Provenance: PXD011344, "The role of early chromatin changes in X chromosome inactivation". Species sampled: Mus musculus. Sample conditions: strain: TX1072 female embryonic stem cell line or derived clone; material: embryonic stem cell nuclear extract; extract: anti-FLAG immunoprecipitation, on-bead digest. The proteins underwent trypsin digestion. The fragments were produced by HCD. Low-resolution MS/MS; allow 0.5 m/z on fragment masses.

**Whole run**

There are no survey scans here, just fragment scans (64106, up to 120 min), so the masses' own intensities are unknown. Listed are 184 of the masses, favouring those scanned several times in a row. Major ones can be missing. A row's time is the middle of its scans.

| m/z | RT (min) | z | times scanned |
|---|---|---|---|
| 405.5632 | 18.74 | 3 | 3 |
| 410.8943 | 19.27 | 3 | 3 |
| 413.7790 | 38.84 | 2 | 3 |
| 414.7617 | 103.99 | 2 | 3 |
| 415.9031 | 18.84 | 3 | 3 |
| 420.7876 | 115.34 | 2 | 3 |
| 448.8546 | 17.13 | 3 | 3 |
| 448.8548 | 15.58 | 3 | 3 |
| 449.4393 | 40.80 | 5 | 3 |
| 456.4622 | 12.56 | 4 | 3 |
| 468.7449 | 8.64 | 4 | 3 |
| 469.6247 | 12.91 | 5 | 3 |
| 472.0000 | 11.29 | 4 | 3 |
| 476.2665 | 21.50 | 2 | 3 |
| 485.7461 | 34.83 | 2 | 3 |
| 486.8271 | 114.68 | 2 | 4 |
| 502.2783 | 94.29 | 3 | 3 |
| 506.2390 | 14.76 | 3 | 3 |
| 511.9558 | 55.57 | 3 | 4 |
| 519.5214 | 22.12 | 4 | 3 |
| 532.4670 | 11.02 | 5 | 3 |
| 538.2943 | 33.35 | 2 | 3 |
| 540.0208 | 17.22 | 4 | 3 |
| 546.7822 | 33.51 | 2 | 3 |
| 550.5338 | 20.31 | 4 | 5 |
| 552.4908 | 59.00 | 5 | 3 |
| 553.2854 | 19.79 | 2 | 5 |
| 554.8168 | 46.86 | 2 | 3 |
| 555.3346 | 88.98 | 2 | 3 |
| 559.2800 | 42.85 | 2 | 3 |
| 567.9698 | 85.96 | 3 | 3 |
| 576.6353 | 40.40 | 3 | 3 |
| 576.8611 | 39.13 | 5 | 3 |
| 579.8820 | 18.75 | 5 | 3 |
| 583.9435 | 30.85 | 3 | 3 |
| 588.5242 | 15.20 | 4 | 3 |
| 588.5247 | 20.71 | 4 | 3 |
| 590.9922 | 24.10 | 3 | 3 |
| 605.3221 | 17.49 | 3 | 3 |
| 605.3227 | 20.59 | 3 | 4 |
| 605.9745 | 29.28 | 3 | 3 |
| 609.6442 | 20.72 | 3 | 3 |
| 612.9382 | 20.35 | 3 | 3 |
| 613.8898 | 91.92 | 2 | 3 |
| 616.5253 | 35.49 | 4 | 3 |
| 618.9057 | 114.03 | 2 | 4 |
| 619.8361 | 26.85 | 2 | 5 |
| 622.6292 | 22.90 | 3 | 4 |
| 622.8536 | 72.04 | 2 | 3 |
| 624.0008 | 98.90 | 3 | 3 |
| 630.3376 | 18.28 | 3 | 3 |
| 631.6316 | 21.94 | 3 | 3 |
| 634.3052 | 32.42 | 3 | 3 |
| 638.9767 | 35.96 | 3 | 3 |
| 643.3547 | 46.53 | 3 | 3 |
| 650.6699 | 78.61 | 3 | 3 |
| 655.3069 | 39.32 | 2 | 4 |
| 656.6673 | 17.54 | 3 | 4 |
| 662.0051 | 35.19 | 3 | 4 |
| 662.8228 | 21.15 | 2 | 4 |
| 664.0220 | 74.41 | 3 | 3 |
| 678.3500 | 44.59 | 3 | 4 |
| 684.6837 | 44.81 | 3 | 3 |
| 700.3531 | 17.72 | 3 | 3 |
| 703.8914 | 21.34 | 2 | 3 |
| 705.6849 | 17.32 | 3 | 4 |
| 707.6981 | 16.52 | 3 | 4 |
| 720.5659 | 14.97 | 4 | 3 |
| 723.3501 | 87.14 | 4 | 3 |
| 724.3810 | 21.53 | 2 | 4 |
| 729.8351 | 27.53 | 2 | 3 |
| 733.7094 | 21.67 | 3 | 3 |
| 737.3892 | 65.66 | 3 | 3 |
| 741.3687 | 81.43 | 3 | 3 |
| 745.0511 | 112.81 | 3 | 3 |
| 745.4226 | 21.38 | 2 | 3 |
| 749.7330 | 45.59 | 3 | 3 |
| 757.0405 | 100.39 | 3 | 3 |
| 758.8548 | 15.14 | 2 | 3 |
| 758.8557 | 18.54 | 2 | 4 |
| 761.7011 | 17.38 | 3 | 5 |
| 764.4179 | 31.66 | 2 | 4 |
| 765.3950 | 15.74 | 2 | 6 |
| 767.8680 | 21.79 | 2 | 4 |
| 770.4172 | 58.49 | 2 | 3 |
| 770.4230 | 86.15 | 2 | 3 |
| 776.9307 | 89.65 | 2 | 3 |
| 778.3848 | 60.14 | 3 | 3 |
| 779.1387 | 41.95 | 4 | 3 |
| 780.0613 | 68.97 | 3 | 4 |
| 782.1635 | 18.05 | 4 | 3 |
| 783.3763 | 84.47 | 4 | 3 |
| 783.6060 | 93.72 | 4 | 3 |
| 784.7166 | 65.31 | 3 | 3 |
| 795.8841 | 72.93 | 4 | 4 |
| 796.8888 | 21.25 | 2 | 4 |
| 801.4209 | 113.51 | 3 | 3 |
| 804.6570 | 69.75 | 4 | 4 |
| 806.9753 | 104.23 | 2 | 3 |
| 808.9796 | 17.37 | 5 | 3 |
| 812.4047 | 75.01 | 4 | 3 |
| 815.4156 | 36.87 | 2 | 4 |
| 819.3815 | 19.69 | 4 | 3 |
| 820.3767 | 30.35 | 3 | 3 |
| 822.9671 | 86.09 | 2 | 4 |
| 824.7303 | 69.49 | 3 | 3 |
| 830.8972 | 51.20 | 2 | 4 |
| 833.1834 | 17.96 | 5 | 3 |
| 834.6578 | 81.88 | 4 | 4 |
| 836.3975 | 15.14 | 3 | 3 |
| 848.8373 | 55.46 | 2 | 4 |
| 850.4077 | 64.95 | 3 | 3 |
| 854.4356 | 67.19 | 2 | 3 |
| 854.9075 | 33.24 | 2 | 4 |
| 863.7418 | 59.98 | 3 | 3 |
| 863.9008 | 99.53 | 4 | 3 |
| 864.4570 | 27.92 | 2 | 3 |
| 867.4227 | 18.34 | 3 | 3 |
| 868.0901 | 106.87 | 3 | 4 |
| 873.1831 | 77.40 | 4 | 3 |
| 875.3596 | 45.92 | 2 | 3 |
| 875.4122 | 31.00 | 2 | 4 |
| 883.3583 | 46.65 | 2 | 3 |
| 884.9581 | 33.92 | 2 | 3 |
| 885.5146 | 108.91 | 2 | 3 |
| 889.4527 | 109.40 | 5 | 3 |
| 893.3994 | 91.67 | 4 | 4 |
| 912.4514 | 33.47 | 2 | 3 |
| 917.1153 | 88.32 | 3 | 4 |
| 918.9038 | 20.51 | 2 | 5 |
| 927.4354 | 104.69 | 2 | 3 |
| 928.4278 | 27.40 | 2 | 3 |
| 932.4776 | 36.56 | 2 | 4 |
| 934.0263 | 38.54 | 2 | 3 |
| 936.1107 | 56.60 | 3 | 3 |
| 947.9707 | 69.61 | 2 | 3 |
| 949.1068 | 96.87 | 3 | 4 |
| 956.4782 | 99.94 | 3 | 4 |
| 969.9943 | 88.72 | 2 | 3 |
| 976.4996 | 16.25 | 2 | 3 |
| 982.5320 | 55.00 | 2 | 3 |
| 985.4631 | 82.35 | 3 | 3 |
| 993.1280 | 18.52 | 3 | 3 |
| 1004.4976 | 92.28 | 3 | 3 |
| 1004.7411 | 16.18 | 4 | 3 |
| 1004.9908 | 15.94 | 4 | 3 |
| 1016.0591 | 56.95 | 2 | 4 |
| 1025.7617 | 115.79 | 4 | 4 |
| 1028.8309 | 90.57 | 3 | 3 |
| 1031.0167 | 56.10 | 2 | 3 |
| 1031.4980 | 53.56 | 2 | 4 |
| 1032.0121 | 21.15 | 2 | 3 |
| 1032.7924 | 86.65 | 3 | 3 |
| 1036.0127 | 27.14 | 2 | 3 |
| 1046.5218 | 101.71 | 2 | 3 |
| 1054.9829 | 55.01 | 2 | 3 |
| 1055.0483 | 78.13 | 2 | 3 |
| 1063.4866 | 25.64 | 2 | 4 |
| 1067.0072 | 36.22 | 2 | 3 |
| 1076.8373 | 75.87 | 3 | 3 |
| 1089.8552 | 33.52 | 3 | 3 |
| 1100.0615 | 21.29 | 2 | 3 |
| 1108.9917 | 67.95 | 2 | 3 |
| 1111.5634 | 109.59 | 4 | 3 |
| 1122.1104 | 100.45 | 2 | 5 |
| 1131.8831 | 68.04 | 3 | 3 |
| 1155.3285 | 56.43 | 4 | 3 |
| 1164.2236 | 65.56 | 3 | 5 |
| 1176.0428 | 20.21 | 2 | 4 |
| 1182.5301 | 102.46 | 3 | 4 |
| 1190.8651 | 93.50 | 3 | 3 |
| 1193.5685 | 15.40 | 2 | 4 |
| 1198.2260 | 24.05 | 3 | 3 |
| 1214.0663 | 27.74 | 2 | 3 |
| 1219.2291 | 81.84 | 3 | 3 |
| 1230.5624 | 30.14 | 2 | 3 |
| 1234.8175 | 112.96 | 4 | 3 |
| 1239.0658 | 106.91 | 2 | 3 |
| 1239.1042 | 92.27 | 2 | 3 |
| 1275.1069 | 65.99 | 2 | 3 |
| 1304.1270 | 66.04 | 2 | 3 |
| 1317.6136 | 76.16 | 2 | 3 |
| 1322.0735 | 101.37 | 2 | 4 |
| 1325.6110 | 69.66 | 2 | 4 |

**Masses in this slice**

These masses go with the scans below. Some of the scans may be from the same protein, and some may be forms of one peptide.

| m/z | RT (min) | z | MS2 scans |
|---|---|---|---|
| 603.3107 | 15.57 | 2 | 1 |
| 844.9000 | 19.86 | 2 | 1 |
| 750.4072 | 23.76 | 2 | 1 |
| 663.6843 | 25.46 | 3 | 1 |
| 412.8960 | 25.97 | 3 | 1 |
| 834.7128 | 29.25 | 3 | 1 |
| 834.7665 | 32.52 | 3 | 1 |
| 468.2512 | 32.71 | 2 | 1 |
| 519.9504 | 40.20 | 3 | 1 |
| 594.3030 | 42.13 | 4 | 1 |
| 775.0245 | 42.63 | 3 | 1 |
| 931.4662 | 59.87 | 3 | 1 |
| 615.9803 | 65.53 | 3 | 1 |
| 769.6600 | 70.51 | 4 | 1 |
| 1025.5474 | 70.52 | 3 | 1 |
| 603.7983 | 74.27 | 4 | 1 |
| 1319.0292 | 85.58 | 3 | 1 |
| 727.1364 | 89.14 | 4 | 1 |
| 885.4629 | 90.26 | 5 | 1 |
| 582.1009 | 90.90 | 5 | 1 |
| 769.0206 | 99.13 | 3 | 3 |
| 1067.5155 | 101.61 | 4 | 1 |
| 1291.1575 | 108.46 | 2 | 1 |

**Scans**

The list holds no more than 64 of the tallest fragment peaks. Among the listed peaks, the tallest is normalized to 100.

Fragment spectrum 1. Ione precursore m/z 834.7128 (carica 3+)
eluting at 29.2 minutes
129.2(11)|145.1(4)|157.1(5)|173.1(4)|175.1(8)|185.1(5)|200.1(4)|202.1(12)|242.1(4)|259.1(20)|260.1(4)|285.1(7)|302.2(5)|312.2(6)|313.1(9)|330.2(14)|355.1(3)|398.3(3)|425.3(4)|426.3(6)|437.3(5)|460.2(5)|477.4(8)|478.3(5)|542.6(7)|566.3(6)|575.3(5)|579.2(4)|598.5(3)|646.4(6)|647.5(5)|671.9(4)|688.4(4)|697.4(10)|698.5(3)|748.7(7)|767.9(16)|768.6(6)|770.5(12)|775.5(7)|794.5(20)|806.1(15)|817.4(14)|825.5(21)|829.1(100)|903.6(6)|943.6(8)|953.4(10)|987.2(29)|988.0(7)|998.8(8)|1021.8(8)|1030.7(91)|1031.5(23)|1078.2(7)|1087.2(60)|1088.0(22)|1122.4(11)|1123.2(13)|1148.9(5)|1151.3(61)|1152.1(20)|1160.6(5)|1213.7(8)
Marked peaks:
175.1 y1 +R
437.3 y3 +VY
566.3 y4 +E
697.4 y5 +M
825.5 y6 +Q
477.4 y7++ +K
1213.7 y9 +EM
671.9 y10++ +E
943.6 y14++
987.2 y15++ +S
1030.7 y16++ +S
1087.2 y17++ +L
1122.4 y18++ +A
1151.3 y19++ +G
767.9 y19+++
202.1 b2 +SN
259.1 b3 +G
330.2 b4 +A
1160.6 b11
775.5 b14++ +EEM
903.6 b16++ +KQ
185.1 b2-NH3
242.1 b3-NH3
312.2 b4-H2O
313.1 b4-NH3
425.3 b5-H2O
426.3 b5-NH3
302.2 a4
806.1 y20+++ or y12-NH3++
829.1 parent-H2O+++
698.5 y5 iso1
Match: SNGALSSEEREEEMKQMEVYR
How sure: 99%
From: ELKS/Rab6-interacting/CAST family member 1 (Erc1, Q99MI1)

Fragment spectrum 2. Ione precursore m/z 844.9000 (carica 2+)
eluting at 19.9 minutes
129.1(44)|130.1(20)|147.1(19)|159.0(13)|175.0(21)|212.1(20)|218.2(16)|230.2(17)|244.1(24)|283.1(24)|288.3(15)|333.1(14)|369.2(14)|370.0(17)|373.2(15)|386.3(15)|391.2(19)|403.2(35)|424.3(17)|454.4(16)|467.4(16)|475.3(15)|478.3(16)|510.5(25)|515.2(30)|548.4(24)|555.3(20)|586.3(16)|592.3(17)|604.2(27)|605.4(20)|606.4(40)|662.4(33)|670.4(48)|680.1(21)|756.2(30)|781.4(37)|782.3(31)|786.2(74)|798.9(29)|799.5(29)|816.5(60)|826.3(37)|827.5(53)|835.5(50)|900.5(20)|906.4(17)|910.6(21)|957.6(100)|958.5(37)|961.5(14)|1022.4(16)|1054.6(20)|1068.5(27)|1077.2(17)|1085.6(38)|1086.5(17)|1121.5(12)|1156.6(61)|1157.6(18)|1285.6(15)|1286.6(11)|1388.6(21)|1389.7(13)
Marked peaks:
147.1 y1 +K
218.2 y2 +A
403.2 y4 +GQ
670.4 y7 +GPL
799.5 y8 +E
900.5 y9 +T
957.6 y10 +G
1085.6 y11 +Q
1156.6 y12 +A
1285.6 y13 +E
1388.6 y14 +C
230.2 b3 +AAS
604.2 b7
1286.6 b14
129.1 y1-H2O
781.4 y8-H2O
1068.5 y11-NH3
212.1 b3-H2O
283.1 b4-H2O
515.2 b6-H2O
586.3 b7-H2O
386.3 y4-NH3 or b5-H2O
835.5 parent-H2O++
958.5 y10 iso1
1086.5 y11 iso1
1157.6 y12 iso1
1389.7 y14 iso1
Match: AASACEAQGTEGPLGQAK
How sure: 99%
From: Unconventional myosin-IXa (Myo9a, Q8C170)

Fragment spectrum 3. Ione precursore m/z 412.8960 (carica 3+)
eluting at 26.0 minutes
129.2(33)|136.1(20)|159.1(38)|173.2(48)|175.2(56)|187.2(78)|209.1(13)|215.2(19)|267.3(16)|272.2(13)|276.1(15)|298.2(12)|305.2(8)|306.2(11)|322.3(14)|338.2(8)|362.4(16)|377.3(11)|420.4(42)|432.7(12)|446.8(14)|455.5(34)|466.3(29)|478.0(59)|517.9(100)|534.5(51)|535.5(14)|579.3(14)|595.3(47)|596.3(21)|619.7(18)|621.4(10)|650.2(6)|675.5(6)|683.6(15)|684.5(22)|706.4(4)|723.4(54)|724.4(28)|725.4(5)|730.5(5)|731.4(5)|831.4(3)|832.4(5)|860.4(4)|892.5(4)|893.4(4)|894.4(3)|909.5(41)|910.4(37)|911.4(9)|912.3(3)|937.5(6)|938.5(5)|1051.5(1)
Marked peaks:
175.2 y1 +R
338.2 y2 +Y
466.3 y3 +Q
595.3 y4 +E
298.2 y4++
723.4 y5 +K
362.4 y5++
909.5 y6 +W
455.5 y6++
215.2 b2 +IT
706.4 y5-NH3
892.5 y6-NH3
377.3 b6-H2O++
187.2 a2
136.1 imm. Y
159.1 imm. W
596.3 y4 iso1
724.4 y5 iso1
Match: ITIWKEQYR
How sure: 99%
From: ELKS/Rab6-interacting/CAST family member 1 (Erc1, Q99MI1)

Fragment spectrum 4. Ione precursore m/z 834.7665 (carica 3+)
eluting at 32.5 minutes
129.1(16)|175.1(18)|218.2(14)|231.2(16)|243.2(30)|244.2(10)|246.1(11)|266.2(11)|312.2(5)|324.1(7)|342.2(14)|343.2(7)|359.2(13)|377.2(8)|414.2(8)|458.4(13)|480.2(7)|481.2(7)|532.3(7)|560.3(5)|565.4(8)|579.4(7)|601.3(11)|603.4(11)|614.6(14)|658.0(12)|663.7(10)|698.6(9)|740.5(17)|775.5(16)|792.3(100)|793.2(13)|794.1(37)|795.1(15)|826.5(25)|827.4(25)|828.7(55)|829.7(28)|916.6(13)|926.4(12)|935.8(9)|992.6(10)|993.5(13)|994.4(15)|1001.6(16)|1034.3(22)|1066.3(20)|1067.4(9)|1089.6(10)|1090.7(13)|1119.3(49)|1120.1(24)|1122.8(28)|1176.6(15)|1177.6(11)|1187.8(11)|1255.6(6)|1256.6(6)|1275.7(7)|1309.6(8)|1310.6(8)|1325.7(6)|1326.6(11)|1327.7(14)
Marked peaks:
175.1 y1 +R
532.3 y4 +TQQ
603.4 y5 +A
740.5 y6 +H
926.4 y8 +VS
1089.6 y9 +Y
1176.6 y10 +S
1275.7 y11 +V
794.1 y14++ +PDV
1034.3 y18++
1090.7 y19++ +I
1119.3 y20++ +G
1187.8 y21++ +H
792.3 y21+++
266.2 b2 +KH
916.6 b8
614.6 b11++ +PDV
1326.6 b12 +V
663.7 b12++
658.0 b18+++
698.6 b13-H2O++
414.2 y3-NH3 or y7++
828.7 parent-H2O+++
1177.6 y10 iso1
Match: KHGITELHPDVVSYVSHATQQR
How sure: 99%
From: TATA-box binding protein associated factor 4 (Taf4, E9QAP7)

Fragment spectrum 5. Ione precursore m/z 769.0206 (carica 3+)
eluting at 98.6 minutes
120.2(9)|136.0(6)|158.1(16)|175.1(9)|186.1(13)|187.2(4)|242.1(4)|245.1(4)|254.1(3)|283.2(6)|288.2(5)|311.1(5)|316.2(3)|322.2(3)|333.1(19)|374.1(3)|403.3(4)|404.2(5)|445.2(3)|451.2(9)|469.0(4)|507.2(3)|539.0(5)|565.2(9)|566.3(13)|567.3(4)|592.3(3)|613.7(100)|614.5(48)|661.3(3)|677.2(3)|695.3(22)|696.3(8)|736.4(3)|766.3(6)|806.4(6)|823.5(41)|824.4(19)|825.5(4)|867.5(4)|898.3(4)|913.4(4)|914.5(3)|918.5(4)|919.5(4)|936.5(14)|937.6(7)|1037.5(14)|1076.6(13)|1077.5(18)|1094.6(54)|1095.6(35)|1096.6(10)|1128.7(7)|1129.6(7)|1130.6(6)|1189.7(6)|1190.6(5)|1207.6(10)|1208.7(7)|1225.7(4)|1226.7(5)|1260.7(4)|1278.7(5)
Marked peaks:
175.1 y1 +R
288.2 y2 +L
451.2 y3 +Y
566.3 y4 +D
695.3 y5 +E
823.5 y6 +Q
936.5 y7 +I
1037.5 y8 +T
1094.6 y9 +G
1207.6 y10 +I
1278.7 y11 +A
186.1 b2 +NA
333.1 b3 +F
404.2 b4 +A
507.2 b5 +C
898.3 b8 +FDE
918.5 y7-H2O
1076.6 y9-H2O
1077.5 y9-NH3
1189.7 y10-H2O
1260.7 y11-H2O
316.2 b3-NH3
158.1 a2 or y1-NH3
120.2 imm. F
136.0 imm. Y
567.3 y4 iso1
696.3 y5 iso1
824.4 y6 iso1
937.6 y7 iso1
1095.6 y9 iso1
1208.7 y10 iso1
Match: NAFACFDEEAIGTIQEDYLR
How sure: 99%
From: a variant or close relative of Myosin regulatory light chain 12B (Myl12b, Q3THE2)

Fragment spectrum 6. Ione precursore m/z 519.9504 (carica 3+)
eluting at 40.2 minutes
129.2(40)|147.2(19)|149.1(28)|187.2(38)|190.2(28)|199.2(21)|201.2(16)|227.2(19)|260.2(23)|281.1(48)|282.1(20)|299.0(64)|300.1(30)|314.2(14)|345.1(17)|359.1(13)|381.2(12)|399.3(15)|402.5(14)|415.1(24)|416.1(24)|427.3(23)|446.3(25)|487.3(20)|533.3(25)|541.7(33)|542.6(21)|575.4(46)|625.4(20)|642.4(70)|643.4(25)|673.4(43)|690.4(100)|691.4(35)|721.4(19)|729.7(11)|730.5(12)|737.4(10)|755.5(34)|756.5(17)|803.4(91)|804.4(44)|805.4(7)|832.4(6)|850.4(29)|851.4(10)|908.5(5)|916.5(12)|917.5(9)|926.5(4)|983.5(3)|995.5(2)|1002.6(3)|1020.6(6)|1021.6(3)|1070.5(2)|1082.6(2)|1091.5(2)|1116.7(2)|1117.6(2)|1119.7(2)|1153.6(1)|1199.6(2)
Marked peaks:
147.2 y1 +K
260.2 y2 +L
446.3 y4 +GE
575.4 y5 +E
690.4 y6 +D
803.4 y7 +L
402.5 y7++
916.5 y8 +I
1116.7 y10 +SL
642.4 b6
755.5 b7 +I
983.5 b9 +LD
129.2 y1-H2O
199.2 b2-NH3
625.4 b6-NH3
737.4 b7-H2O
643.4 b6 iso1
691.4 y6 iso1
756.5 b7 iso1
804.4 y7 iso1
917.5 y8 iso1
Match: SKPESLILDEGELK
How sure: 99%
From: Unconventional myosin-IXa (Myo9a, Q8C170)

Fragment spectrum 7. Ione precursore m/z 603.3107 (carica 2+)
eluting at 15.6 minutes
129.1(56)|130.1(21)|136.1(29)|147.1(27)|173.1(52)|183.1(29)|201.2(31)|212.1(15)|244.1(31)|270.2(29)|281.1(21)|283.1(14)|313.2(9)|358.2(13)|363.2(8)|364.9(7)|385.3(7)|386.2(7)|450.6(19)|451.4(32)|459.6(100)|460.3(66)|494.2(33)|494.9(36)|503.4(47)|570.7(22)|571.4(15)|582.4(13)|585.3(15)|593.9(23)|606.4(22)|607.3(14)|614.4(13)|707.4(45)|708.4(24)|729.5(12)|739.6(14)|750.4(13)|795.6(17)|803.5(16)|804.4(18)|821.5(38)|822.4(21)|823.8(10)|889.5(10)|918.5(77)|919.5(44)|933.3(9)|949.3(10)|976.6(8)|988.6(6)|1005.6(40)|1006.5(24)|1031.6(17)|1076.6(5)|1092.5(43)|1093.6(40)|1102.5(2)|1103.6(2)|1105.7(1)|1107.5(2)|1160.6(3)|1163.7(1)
Marked peaks:
147.1 y1 +K
244.1 y2 +P
358.2 y3 +N
606.4 y5 +FT
707.4 y6 +T
821.5 y7 +N
918.5 y8 +P
459.6 y8++
1005.6 y9 +S
503.4 y9++
1092.5 y10 +S
201.2 b2 +IS
385.3 b4 +SP
129.1 y1-H2O
803.5 y7-H2O
804.4 y7-NH3
988.6 y9-NH3
183.1 b2-H2O
270.2 b3-H2O
582.4 b6-H2O
729.5 b7-H2O
173.1 a2
1031.6 a10
708.4 y6 iso1
822.4 y7 iso1
919.5 y8 iso1
1006.5 y9 iso1
Match: ISSPNTFTNPK
How sure: 99%
From: Unconventional myosin-IXa (Myo9a, Q8C170)

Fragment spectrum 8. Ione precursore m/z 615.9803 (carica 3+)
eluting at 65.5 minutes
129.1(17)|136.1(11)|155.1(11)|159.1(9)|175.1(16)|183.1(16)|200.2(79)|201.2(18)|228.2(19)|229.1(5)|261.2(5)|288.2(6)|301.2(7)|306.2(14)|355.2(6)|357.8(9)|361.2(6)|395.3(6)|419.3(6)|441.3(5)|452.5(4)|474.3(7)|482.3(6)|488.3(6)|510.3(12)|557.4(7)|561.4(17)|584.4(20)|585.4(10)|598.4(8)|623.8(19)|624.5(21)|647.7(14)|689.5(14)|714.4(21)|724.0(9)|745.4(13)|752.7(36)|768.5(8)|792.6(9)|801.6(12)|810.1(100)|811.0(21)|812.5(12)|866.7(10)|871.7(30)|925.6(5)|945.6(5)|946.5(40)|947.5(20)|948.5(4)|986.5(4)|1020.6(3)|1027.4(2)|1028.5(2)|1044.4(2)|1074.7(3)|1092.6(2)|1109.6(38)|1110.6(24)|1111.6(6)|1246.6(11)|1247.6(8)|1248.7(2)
Marked peaks:
175.1 y1 +R
288.2 y2 +L
474.3 y3 +W
561.4 y4 +S
689.5 y5 +Q
946.5 y8 +GSL
1109.6 y9 +Y
1246.6 y10 +H
623.8 y10++
724.0 y12++ +SI
752.7 y13++ +G
810.1 y14++ +D
866.7 y15++ +L
228.2 b2 +NL
1044.4 b10
1092.6 y9-NH3
200.2 a2
136.1 imm. Y
159.1 imm. W
947.5 y8 iso1
1110.6 y9 iso1
1247.6 y10 iso1
Match: NLDGSIHYGSLQSWLR
How sure: 99%
From: Unconventional myosin-IXa (Myo9a, Q8C170)

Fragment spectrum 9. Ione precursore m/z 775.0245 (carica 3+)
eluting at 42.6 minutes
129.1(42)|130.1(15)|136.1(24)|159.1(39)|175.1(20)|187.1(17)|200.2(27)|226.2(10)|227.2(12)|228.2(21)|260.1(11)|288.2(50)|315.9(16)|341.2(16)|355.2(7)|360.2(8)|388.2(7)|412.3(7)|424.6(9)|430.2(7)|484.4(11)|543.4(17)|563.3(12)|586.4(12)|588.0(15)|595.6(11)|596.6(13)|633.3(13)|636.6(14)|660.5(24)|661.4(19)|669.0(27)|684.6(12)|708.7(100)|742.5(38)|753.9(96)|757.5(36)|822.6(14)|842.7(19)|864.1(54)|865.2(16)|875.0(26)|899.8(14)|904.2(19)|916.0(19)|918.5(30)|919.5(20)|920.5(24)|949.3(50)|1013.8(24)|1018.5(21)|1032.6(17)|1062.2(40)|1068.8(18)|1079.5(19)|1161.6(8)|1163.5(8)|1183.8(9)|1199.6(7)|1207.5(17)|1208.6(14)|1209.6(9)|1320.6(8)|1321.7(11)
Marked peaks:
175.1 y1 +R
288.2 y2 +L
660.5 y6
388.2 y7++ +D
588.0 y11++
742.5 y14++ +HGD
864.1 y17++ +GDA
920.5 y18++ +L
949.3 y19++ +G
633.3 y19+++
1013.8 y20++ +E
1062.2 y21++ +P
708.7 y21+++
484.4 b5
1018.5 b21++
Match: (ac)-SAPEGLGDAHGDADRGDLSGDLR
How sure: 98%
From: Acyl-coenzyme A thioesterase 8 (Acot8, P58137)

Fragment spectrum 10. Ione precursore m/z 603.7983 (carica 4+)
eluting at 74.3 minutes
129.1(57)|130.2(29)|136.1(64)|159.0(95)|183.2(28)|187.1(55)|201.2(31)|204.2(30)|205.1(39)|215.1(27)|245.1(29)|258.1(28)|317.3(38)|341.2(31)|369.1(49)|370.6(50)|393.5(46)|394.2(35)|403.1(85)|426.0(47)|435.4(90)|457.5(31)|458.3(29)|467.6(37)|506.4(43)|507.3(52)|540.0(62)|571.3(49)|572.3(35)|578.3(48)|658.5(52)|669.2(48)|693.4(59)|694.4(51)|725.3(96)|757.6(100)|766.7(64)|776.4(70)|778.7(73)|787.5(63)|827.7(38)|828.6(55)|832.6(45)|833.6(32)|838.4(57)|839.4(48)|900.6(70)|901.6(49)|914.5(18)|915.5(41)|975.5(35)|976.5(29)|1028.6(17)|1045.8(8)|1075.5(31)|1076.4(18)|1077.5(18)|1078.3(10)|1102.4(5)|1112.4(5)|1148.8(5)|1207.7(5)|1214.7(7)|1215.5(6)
Marked peaks: -
Match: unknown

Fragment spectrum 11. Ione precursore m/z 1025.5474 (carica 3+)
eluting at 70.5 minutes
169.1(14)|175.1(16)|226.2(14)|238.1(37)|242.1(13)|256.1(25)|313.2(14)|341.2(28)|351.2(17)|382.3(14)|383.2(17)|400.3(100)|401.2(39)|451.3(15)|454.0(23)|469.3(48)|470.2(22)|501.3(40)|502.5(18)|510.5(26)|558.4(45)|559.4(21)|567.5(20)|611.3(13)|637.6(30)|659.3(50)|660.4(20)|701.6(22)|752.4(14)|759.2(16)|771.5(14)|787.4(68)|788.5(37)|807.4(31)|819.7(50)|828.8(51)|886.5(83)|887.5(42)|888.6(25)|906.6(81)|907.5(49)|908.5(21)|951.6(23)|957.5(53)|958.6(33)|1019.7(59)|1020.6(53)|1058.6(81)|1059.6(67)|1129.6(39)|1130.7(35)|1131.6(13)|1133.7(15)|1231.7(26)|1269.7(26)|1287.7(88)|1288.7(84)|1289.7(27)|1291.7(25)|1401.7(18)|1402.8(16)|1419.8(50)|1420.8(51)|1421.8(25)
Marked peaks:
175.1 y1 +R
400.3 y3 +PQ
501.3 y4 +T
558.4 y5 +G
659.3 y6 +T
787.4 y7 +Q
886.5 y8 +V
957.5 y9 +A
1058.6 y10 +T
1129.6 y11 +A
1287.7 y13 +GT
828.8 y17++
242.1 b3 +SPG
341.2 b4 +V
469.3 b5 +Q
807.4 b8 +PQL
906.6 b9 +V
1019.7 b10 +L
510.5 b10++
1133.7 b12 +GG
567.5 b12++
1291.7 b14 +SA
1419.8 b15 +Q
759.2 b16++ +P
382.3 y3-H2O
383.2 y3-NH3
1269.7 y13-H2O
451.3 b5-H2O
1401.7 b15-H2O
313.2 a4
502.5 y4 iso1
559.4 y5 iso1
660.4 y6 iso1
788.5 y7 iso1
887.5 y8 iso1
907.5 b9 iso1
958.6 y9 iso1
1130.7 y11 iso1
1288.7 y13 iso1
1420.8 b15 iso1
Match: SPGVQPQLVLGGSAQPASLGTATAVQTGTPQR
How sure: 99%
From: TATA-box binding protein associated factor 4 (Taf4, E9QAP7)

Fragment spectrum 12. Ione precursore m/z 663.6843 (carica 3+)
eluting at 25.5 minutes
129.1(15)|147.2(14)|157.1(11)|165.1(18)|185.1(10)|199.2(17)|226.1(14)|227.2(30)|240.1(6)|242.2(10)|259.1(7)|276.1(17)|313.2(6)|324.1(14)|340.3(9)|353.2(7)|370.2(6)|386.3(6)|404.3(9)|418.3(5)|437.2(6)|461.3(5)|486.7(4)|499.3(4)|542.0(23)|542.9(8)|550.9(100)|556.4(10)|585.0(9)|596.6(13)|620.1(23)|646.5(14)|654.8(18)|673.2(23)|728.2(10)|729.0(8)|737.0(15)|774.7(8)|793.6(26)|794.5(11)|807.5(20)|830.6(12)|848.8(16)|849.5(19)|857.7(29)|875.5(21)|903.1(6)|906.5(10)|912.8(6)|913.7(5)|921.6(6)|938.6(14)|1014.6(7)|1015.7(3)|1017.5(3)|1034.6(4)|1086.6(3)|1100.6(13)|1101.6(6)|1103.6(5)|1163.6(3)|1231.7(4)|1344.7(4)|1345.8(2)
Marked peaks:
147.2 y1 +K
461.3 y4 +SNL
1103.6 y9
1231.7 y10 +Q
1344.7 y11 +L
673.2 y11++
737.0 y12++ +Q
793.6 y13++ +L
857.7 y14++ +Q
921.6 y15++ +Q
276.1 b2 +FQ
404.3 b3 +Q
1014.6 b8
129.1 y1-H2O
242.2 y2-H2O
1086.6 y9-NH3
386.3 b3-H2O
1015.7 b8 iso1
1345.8 y11 iso1
Match: FQQLQLQQQEKESNLK
How sure: 90%
From: Microtubule-actin cross-linking factor 1, isoforms 1/2/3/4 (Macf1, Q9QXZ0)

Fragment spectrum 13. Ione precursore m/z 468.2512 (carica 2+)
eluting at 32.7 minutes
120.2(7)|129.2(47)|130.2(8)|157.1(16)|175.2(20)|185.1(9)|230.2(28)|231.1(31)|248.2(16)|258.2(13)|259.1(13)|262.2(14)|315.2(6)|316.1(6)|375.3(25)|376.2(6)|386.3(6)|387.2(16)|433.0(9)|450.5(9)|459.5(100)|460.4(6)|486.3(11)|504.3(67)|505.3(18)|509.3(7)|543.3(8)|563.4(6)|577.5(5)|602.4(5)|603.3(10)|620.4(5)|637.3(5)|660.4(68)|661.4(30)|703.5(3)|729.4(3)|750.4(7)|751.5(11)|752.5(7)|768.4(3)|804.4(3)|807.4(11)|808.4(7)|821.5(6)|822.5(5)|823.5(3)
Marked peaks:
175.2 y1 +R
262.2 y2 +S
375.3 y3 +L
504.3 y4 +E
603.3 y5 +V
660.4 y6 +G
807.4 y7 +F
157.1 y1-H2O
486.3 y4-H2O
258.2 b2-H2O
259.1 b2-NH3
315.2 b3-H2O
316.1 b3-NH3
543.3 b5-H2O
248.2 a2
459.5 parent-H2O++
120.2 imm. F
376.2 y3 iso1
505.3 y4 iso1
661.4 y6 iso1
808.4 y7 iso1
Match: QFGVELSR
How sure: 99%
From: Unconventional myosin-IXa (Myo9a, Q8C170)

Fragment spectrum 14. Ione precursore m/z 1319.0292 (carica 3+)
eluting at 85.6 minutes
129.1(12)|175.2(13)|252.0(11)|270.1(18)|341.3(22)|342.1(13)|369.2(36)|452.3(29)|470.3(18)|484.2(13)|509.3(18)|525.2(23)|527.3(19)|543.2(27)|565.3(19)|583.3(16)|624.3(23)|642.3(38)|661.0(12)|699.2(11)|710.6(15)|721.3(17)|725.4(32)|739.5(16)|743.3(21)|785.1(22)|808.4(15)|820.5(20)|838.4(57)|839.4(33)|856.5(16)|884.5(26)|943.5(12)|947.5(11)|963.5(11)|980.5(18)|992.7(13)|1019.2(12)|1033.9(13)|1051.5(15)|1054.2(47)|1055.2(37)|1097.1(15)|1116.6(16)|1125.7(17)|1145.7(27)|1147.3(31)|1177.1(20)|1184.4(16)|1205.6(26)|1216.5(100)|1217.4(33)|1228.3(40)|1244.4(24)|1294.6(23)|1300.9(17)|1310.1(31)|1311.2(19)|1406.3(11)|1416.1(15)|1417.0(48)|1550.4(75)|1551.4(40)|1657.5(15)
Marked peaks:
175.2 y1 +R
1125.7 y22++
1417.0 y28++
1550.4 y31++ +PVA
1657.5 y33++ +TI
1228.3 y37+++
543.2 b6
642.3 b7 +V
743.3 b8 +T
856.5 b9 +I
1116.6 y22-H2O++
525.2 b6-H2O
624.3 b7-H2O
725.4 b8-H2O
838.4 b9-H2O
839.4 b9-H2O iso1
Match: DSAPTAVTIPVAPTVVN(deam)AAAPSTTTLTTTTAGTVSEVRER
How sure: 35%
Lower-ranked matches: DSAPTAVTIPVAPTVVNAAAPSTTTLTTTTAGTVSEVRER selected as M+1 (prob. 25%); none of these (prob. 40%)
From: Protein phosphatase 1 regulatory subunit 12A (Ppp1r12a, Q9DBR7), if the peptide is right

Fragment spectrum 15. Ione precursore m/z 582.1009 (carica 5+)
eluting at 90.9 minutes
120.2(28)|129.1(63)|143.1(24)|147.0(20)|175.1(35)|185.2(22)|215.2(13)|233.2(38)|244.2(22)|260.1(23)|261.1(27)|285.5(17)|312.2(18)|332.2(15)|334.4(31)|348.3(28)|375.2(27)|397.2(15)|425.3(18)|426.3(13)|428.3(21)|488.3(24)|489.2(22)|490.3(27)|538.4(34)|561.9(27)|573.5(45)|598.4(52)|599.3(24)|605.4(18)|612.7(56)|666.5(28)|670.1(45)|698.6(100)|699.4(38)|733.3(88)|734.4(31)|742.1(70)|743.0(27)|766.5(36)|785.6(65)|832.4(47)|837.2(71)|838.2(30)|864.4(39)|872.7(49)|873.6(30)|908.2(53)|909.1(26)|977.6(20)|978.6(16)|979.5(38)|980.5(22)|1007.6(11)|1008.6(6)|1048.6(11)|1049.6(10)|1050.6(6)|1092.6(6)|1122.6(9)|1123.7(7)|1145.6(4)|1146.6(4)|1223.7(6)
Marked peaks:
175.1 y1 +R
312.2 y2 +H
425.3 y3 +L
538.4 y4 +L
666.5 y5 +K
1007.6 y8 +EVL
1122.6 y9 +D
561.9 y9++
1223.7 y10 +T
612.7 y10++
698.6 y12++ +GD
742.1 y13++ +S
785.6 y14++ +S
837.2 y15++ +C
872.7 y16++ +A
908.2 y17++ +A
375.2 b3 +VKF
490.3 b4 +D
605.4 b5 +D
733.3 b7 +GA
832.4 b8 +V
979.5 b9 +F
1092.6 b10 +L
1145.6 b11-H2O
120.2 imm. F
734.4 b7 iso1
980.5 b9 iso1
1008.6 y8 iso1
1123.7 y9 iso1
Match: VKFDDGAVFLAACSSGDTDEVLKLLHR
How sure: 98%
From: Protein phosphatase 1 regulatory subunit 12A (Ppp1r12a, Q9DBR7)

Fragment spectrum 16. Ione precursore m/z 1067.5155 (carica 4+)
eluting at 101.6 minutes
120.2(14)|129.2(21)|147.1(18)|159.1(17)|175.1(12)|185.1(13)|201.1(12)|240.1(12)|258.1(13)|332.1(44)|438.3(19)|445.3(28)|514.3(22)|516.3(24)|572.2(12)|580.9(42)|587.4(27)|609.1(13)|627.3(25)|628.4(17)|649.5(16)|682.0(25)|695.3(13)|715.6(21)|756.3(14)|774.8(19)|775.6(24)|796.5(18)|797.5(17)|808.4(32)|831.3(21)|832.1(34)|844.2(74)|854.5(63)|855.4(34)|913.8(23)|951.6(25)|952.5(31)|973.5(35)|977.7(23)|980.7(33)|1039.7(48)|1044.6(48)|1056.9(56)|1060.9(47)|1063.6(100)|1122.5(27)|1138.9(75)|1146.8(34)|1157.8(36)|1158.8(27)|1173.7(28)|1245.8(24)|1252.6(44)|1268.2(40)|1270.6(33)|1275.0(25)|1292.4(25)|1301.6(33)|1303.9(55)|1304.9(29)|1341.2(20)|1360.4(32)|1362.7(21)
Marked peaks:
147.1 y1 +K
332.1 y3 +GQ
445.3 y4 +L
516.3 y5 +A
587.4 y6 +A
715.6 y7 +Q
844.2 y8 +E
973.5 y9 +E
1044.6 y10 +A
1173.7 y11 +E
1301.6 y13 +GA
1122.5 y22++
1157.8 y23++ +A
1303.9 y25++ +YE
1360.4 y26++ +L
1138.9 y32+++
854.5 b8
951.6 b9 +P
682.0 b13++
774.8 b14++ +W
831.3 b15++ +L
977.7 b17++ +YE
1275.0 b36+++
258.1 y2-NH3
1362.7 b13 or b25++
159.1 imm. W
855.4 b8 iso1
Match: KVPDTEALPPQDAWLYEAGDSLHSCLEGAEAEEQAALGQK
How sure: 90%
From: Lysine-rich nucleolar protein 1 (Knop1, Q9Z2Q2)

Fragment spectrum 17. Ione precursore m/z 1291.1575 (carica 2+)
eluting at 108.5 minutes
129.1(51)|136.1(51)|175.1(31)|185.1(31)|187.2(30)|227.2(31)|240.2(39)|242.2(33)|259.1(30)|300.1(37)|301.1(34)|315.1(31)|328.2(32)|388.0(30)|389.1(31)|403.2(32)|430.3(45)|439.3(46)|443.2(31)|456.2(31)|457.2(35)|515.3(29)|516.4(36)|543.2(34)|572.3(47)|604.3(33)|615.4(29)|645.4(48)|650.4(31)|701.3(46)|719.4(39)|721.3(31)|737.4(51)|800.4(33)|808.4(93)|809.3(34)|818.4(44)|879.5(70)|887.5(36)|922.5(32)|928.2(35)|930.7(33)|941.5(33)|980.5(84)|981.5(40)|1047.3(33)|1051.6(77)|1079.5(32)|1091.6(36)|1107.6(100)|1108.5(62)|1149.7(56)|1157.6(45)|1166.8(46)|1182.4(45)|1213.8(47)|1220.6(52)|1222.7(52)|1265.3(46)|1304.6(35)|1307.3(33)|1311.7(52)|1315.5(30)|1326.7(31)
Marked peaks:
403.2 y3 +QKK
516.4 y4 +L
645.4 y5 +E
887.5 y7 +LE
1107.6 y9 +GY
1220.6 y10 +L
457.2 b5
604.3 b6 +F
719.4 b7 +D
818.4 b8 +V
439.3 b5-H2O
701.3 b7-H2O
800.4 b8-H2O
129.1 a2 or y1-H2O
136.1 imm. Y
1108.5 y9 iso1
Match: VGQTAFDVADEDILGYLEELQKK
How sure: 90%
From: Protein phosphatase 1 regulatory subunit 12A (Ppp1r12a, Q9DBR7)

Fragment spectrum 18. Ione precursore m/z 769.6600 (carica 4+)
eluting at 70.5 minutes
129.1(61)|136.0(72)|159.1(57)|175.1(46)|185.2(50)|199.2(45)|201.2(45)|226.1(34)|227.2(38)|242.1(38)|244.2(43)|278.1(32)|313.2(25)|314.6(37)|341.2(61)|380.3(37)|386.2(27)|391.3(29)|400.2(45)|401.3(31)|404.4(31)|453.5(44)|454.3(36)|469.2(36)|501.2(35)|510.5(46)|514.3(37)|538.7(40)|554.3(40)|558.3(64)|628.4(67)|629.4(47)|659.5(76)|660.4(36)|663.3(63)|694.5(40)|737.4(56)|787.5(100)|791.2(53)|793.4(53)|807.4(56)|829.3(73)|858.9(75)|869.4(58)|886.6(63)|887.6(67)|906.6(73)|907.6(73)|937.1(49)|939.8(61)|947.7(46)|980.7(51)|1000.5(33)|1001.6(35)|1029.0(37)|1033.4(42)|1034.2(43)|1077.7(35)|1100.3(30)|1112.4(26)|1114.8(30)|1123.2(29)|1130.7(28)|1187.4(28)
Marked peaks:
175.1 y1 +R
400.2 y3 +PQ
501.2 y4 +T
558.3 y5 +G
659.5 y6 +T
787.5 y7 +Q
886.6 y8 +V
1029.0 y22++
185.2 b2 +SP
242.1 b3 +G
341.2 b4 +V
694.5 b7 +QPQ
807.4 b8 +L
906.6 b9 +V
313.2 a4
660.4 y6 iso1
Match: SPGVQPQLVLGGSAQPASLGTATAVQTGTPQR selected as M+1
How sure: 40%
Lower-ranked matches: SPGVQPQLVLGGSAQ(deam)PASLGTATAVQTGTPQR (prob. 20%); SPGVQPQLVLGGSAQPASLGTATAVQ(deam)TGTPQR (prob. 5%); none of these (prob. 35%)
From: TATA-box binding protein associated factor 4 (Taf4, E9QAP7), if the peptide is right

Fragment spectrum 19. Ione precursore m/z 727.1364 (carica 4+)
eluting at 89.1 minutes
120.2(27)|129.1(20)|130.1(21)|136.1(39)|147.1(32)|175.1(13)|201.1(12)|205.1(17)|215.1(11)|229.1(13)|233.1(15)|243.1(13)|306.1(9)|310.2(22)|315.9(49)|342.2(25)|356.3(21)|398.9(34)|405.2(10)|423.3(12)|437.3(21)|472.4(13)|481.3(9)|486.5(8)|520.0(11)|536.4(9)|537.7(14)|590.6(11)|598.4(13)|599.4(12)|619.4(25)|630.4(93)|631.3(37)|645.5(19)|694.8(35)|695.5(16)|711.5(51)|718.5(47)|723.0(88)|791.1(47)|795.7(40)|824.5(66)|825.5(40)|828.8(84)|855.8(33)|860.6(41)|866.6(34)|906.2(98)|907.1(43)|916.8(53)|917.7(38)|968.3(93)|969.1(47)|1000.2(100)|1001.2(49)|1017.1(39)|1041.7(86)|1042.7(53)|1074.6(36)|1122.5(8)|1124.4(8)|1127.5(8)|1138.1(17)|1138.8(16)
Marked peaks:
147.1 y1 +K
310.2 y2 +Y
423.3 y3 +L
536.4 y4 +L
437.3 y7++ +HSL
795.7 y13++
916.8 y15++ +LE
968.3 y16++ +C
1041.7 y17++ +F
694.8 y17+++
598.4 b5
711.5 b6 +L
356.3 b6++
824.5 b7 +I
486.5 b8++ +F
1074.6 b9 +C
537.7 b9++
1017.1 b17++
791.1 b20+++ +HSL
828.8 b21+++ +L
129.1 y1-H2O
130.1 y1-NH3
723.0 parent-H2O++++
120.2 imm. F
136.1 imm. Y
825.5 b7 iso1
Match: VNLRDLIFCLENERETSHSLLLYK
How sure: 99%
From: TATA-box binding protein associated factor 4 (Taf4, E9QAP7)

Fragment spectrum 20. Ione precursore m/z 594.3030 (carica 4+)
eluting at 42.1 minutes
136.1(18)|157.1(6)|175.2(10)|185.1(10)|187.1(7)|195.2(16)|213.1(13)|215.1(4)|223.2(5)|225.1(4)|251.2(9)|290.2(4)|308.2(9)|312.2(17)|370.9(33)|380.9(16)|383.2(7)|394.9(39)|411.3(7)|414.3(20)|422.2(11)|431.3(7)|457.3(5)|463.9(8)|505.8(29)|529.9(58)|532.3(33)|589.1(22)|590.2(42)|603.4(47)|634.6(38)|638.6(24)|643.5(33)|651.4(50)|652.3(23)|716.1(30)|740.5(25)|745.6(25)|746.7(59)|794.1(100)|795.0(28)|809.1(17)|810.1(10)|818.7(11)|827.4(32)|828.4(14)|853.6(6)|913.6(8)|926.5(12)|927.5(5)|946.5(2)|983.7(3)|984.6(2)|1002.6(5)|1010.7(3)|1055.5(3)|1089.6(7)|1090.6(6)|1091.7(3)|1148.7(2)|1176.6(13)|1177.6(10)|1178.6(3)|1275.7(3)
Compared with scan 4, this peptide measures about 128.09 Da lighter. The peaks in common include that scan's y4, y5, y6, y8, y9, y10, y11 and y14++.
Marked peaks:
175.2 y1 +R
431.3 y3 +QQ
532.3 y4 +T
603.4 y5 +A
740.5 y6 +H
370.9 y6++
827.4 y7 +S
926.5 y8 +V
463.9 y8++
1089.6 y9 +Y
1176.6 y10 +S
589.1 y10++
1275.7 y11 +V
638.6 y11++
745.6 y13++ +DV
794.1 y14++ +P
529.9 y14+++
983.7 y17++ +ELH
746.7 y20+++ +GIT
195.2 b2 +HG
308.2 b3 +I
651.4 b6 +TEL
394.9 b7++ +H
643.5 b12++
157.1 y1-H2O
853.6 y15-H2O++
290.2 b3-H2O
634.6 b12-H2O++
716.1 b13-H2O++
809.1 b15-H2O++
414.3 y7++ or y3-NH3
590.2 parent-H2O++++
136.1 imm. Y
652.3 b6 iso1
828.4 y7 iso1
927.5 y8 iso1
1177.6 y10 iso1
Match: HGITELHPDVVSYVSHATQQR
How sure: 99%
From: TATA-box binding protein associated factor 4 (Taf4, E9QAP7)

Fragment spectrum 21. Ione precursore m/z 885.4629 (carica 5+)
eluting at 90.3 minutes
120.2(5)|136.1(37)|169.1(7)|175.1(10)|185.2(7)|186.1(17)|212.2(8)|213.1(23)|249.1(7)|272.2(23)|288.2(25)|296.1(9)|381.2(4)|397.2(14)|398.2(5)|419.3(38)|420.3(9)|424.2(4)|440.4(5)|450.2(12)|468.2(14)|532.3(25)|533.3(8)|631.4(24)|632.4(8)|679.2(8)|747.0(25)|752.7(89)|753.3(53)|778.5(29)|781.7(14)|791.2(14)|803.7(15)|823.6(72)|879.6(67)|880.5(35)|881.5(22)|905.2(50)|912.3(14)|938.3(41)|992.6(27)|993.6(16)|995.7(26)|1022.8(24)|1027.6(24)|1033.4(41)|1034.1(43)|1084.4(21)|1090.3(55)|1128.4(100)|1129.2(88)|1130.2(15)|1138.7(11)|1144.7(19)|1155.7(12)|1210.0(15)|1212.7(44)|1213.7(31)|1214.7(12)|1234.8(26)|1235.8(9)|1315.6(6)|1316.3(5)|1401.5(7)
Marked peaks:
175.1 y1 +R
272.2 y2 +P
419.3 y3 +F
532.3 y4 +L
631.4 y5 +V
778.5 y6 +F
879.6 y7 +T
992.6 y8 +I
1155.7 y9 +Y
1212.7 y10 +G
296.1 b3 +ASH
397.2 b4 +T
468.2 b5 +A
781.7 b14++
905.2 b25+++
938.3 b26+++ +V
1033.4 b29+++ +GDN
1090.3 b31+++ +IG
1138.7 y9-NH3
450.2 b5-H2O
120.2 imm. F
136.1 imm. Y
398.2 b4 iso1
420.3 y3 iso1
533.3 y4 iso1
632.4 y5 iso1
880.5 y7 iso1
993.6 y8 iso1
1213.7 y10 iso1
Match: ASHTAPQVLFSHREPPLELKDTDAAVGDNIGYITFVLFPR selected as M+1
How sure: 55%
Lower-ranked matches: ASHTAPQVLFSHREPPLELKDTDAAVGDN(deam)IGYITFVLFPR (prob. 20%); none of these (prob. 25%)
From: Actin-related protein 2/3 complex subunit 2 (Arpc2, Q9CVB6), if the peptide is right

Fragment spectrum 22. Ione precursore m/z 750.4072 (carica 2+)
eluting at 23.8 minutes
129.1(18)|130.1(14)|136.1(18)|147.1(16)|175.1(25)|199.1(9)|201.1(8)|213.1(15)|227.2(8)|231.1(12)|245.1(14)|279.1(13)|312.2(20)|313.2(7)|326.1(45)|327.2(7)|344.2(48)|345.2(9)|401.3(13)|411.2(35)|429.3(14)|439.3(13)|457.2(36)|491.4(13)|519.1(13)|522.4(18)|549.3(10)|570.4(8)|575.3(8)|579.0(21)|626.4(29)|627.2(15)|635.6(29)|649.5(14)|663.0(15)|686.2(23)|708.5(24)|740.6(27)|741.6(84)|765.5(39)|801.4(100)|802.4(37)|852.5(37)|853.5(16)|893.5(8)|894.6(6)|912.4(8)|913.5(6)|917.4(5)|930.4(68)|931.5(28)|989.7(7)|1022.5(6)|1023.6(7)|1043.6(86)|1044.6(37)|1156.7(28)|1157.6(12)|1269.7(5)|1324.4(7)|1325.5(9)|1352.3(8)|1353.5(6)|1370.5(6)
Marked peaks:
175.1 y1 +R
575.3 y5
801.4 y7 +PE
401.3 y7++
930.4 y8 +E
1043.6 y9 +I
522.4 y9++
1156.7 y10 +I
579.0 y10++
1269.7 y11 +L
635.6 y11++
686.2 y12++ +T
231.1 b2 +ET
344.2 b3 +L
457.2 b4 +I
570.4 b5 +I
245.1 y2-NH3
912.4 y8-H2O
626.4 y11-H2O++
213.1 b2-H2O
326.1 b3-H2O
439.3 b4-H2O
429.3 a4 or y4-H2O
741.6 parent-H2O++
802.4 y7 iso1
931.5 y8 iso1
1044.6 y9 iso1
1157.6 y10 iso1
Match: ETLIIEPEKNASR
How sure: 99%
From: Protein phosphatase 1 regulatory subunit 12A (Ppp1r12a, Q9DBR7)

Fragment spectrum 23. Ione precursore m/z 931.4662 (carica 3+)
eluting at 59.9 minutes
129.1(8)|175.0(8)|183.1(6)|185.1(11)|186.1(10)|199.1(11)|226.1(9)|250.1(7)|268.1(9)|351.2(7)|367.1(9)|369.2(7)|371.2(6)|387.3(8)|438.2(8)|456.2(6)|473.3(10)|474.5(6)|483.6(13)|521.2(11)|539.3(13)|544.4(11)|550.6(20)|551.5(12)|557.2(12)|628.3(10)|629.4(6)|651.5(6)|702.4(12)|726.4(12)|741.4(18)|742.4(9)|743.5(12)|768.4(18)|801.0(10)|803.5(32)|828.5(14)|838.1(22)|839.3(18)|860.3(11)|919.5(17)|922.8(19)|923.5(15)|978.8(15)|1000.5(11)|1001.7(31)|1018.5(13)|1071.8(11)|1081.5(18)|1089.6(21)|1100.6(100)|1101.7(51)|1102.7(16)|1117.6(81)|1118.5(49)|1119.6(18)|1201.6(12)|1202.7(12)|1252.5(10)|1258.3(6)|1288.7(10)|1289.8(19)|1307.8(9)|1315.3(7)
Marked peaks:
175.0 y1 +R
473.3 y4 +GLQ
544.4 y5 +A
702.4 y7 +SA
803.5 y8 +T
1100.6 y11 +PTV
1201.6 y12 +T
1288.7 y13 +S
838.1 y17++
628.3 b5
741.4 b6 +I
371.2 b6++
828.5 b7 +S
1018.5 b9 +CS
1117.6 b10 +V
651.5 b12++ +PS
456.2 y4-NH3
268.1 b2-NH3
1000.5 b9-H2O
743.5 b14-H2O++
129.1 a1
742.4 b6 iso1
1101.7 y11 iso1
1118.5 b10 iso1
1202.7 y12 iso1
Match: RQDDLISCSVPSTTSTPTVTSAAGLQR selected as M+1
How sure: 99%
From: Protein phosphatase 1 regulatory subunit 12A (Ppp1r12a, Q9DBR7)

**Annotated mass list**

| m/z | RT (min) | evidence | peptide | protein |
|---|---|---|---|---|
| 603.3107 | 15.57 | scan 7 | ISSPNTFTNPK | Myo9a |
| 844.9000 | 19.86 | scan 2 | AASACEAQGTEGPLGQAK | Myo9a |
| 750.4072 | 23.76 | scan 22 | ETLIIEPEKNASR | Ppp1r12a |
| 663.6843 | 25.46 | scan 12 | FQQLQLQQQEKESNLK | Macf1 |
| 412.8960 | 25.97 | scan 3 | ITIWKEQYR | Erc1 |
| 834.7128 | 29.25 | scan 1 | SNGALSSEEREEEMKQMEVYR | Erc1 |
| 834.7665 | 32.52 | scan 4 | KHGITELHPDVVSYVSHATQQR | Taf4 |
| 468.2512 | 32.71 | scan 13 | QFGVELSR | Myo9a |
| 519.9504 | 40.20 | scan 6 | SKPESLILDEGELK | Myo9a |
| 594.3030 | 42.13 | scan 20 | HGITELHPDVVSYVSHATQQR | Taf4 |
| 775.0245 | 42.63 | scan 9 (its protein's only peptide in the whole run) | (ac)-SAPEGLGDAHGDADRGDLSGDLR | Acot8 (rests on one peptide) |
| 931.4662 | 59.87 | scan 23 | RQDDLISCSVPSTTSTPTVTSAAGLQR selected as M+1 | Ppp1r12a |
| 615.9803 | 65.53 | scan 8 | NLDGSIHYGSLQSWLR | Myo9a |
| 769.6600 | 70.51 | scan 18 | SPGVQPQLVLGGSAQPASLGTATAVQTGTPQR selected as M+1 (only a guess) | Taf4, if the peptide is right |
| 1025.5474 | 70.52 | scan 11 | SPGVQPQLVLGGSAQPASLGTATAVQTGTPQR | Taf4 |
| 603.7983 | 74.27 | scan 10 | unlabelled | - |
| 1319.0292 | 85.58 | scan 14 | DSAPTAVTIPVAPTVVN(deam)AAAPSTTTLTTTTAGTVSEVRER (only a guess) | Ppp1r12a, if the peptide is right |
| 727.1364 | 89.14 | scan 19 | VNLRDLIFCLENERETSHSLLLYK | Taf4 |
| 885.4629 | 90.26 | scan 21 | ASHTAPQVLFSHREPPLELKDTDAAVGDNIGYITFVLFPR selected as M+1 (uncertain) | Arpc2, if the peptide is right |
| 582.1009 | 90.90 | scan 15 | VKFDDGAVFLAACSSGDTDEVLKLLHR | Ppp1r12a |
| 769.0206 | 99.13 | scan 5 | NAFACFDEEAIGTIQEDYLR | a variant or close relative of Myl12b |
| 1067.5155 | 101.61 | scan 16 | KVPDTEALPPQDAWLYEAGDSLHSCLEGAEAEEQAALGQK | Knop1 |
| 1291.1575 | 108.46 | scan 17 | VGQTAFDVADEDILGYLEELQKK | Ppp1r12a |

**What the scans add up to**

- Scans 1 and 3: 2 peptides of ELKS/Rab6-interacting/CAST family member 1 (Erc1, Q99MI1). These scans cover residues 208-216 and 410-430 of its 1120 residues.
- Scans 2, 6, 7, 8 and 13: 5 peptides of Unconventional myosin-IXa (Myo9a, Q8C170). These scans cover residues 111-126, 1343-1367, 2062-2069 and 2456-2473 of its 2542 residues.
- Scans 4, 11, 19 and 20: 4 peptides of TATA-box binding protein associated factor 4 (Taf4, E9QAP7). These scans cover residues 501-532, 845-866 and 1015-1038 of its 1042 residues. Scan 18 may belong here too.
- Scans 15, 17, 22 and 23: 4 peptides of Protein phosphatase 1 regulatory subunit 12A (Ppp1r12a, Q9DBR7). These scans cover residues 36-62, 264-286, 321-333 and 558-584 of its 1029 residues. Scan 14 may belong here too.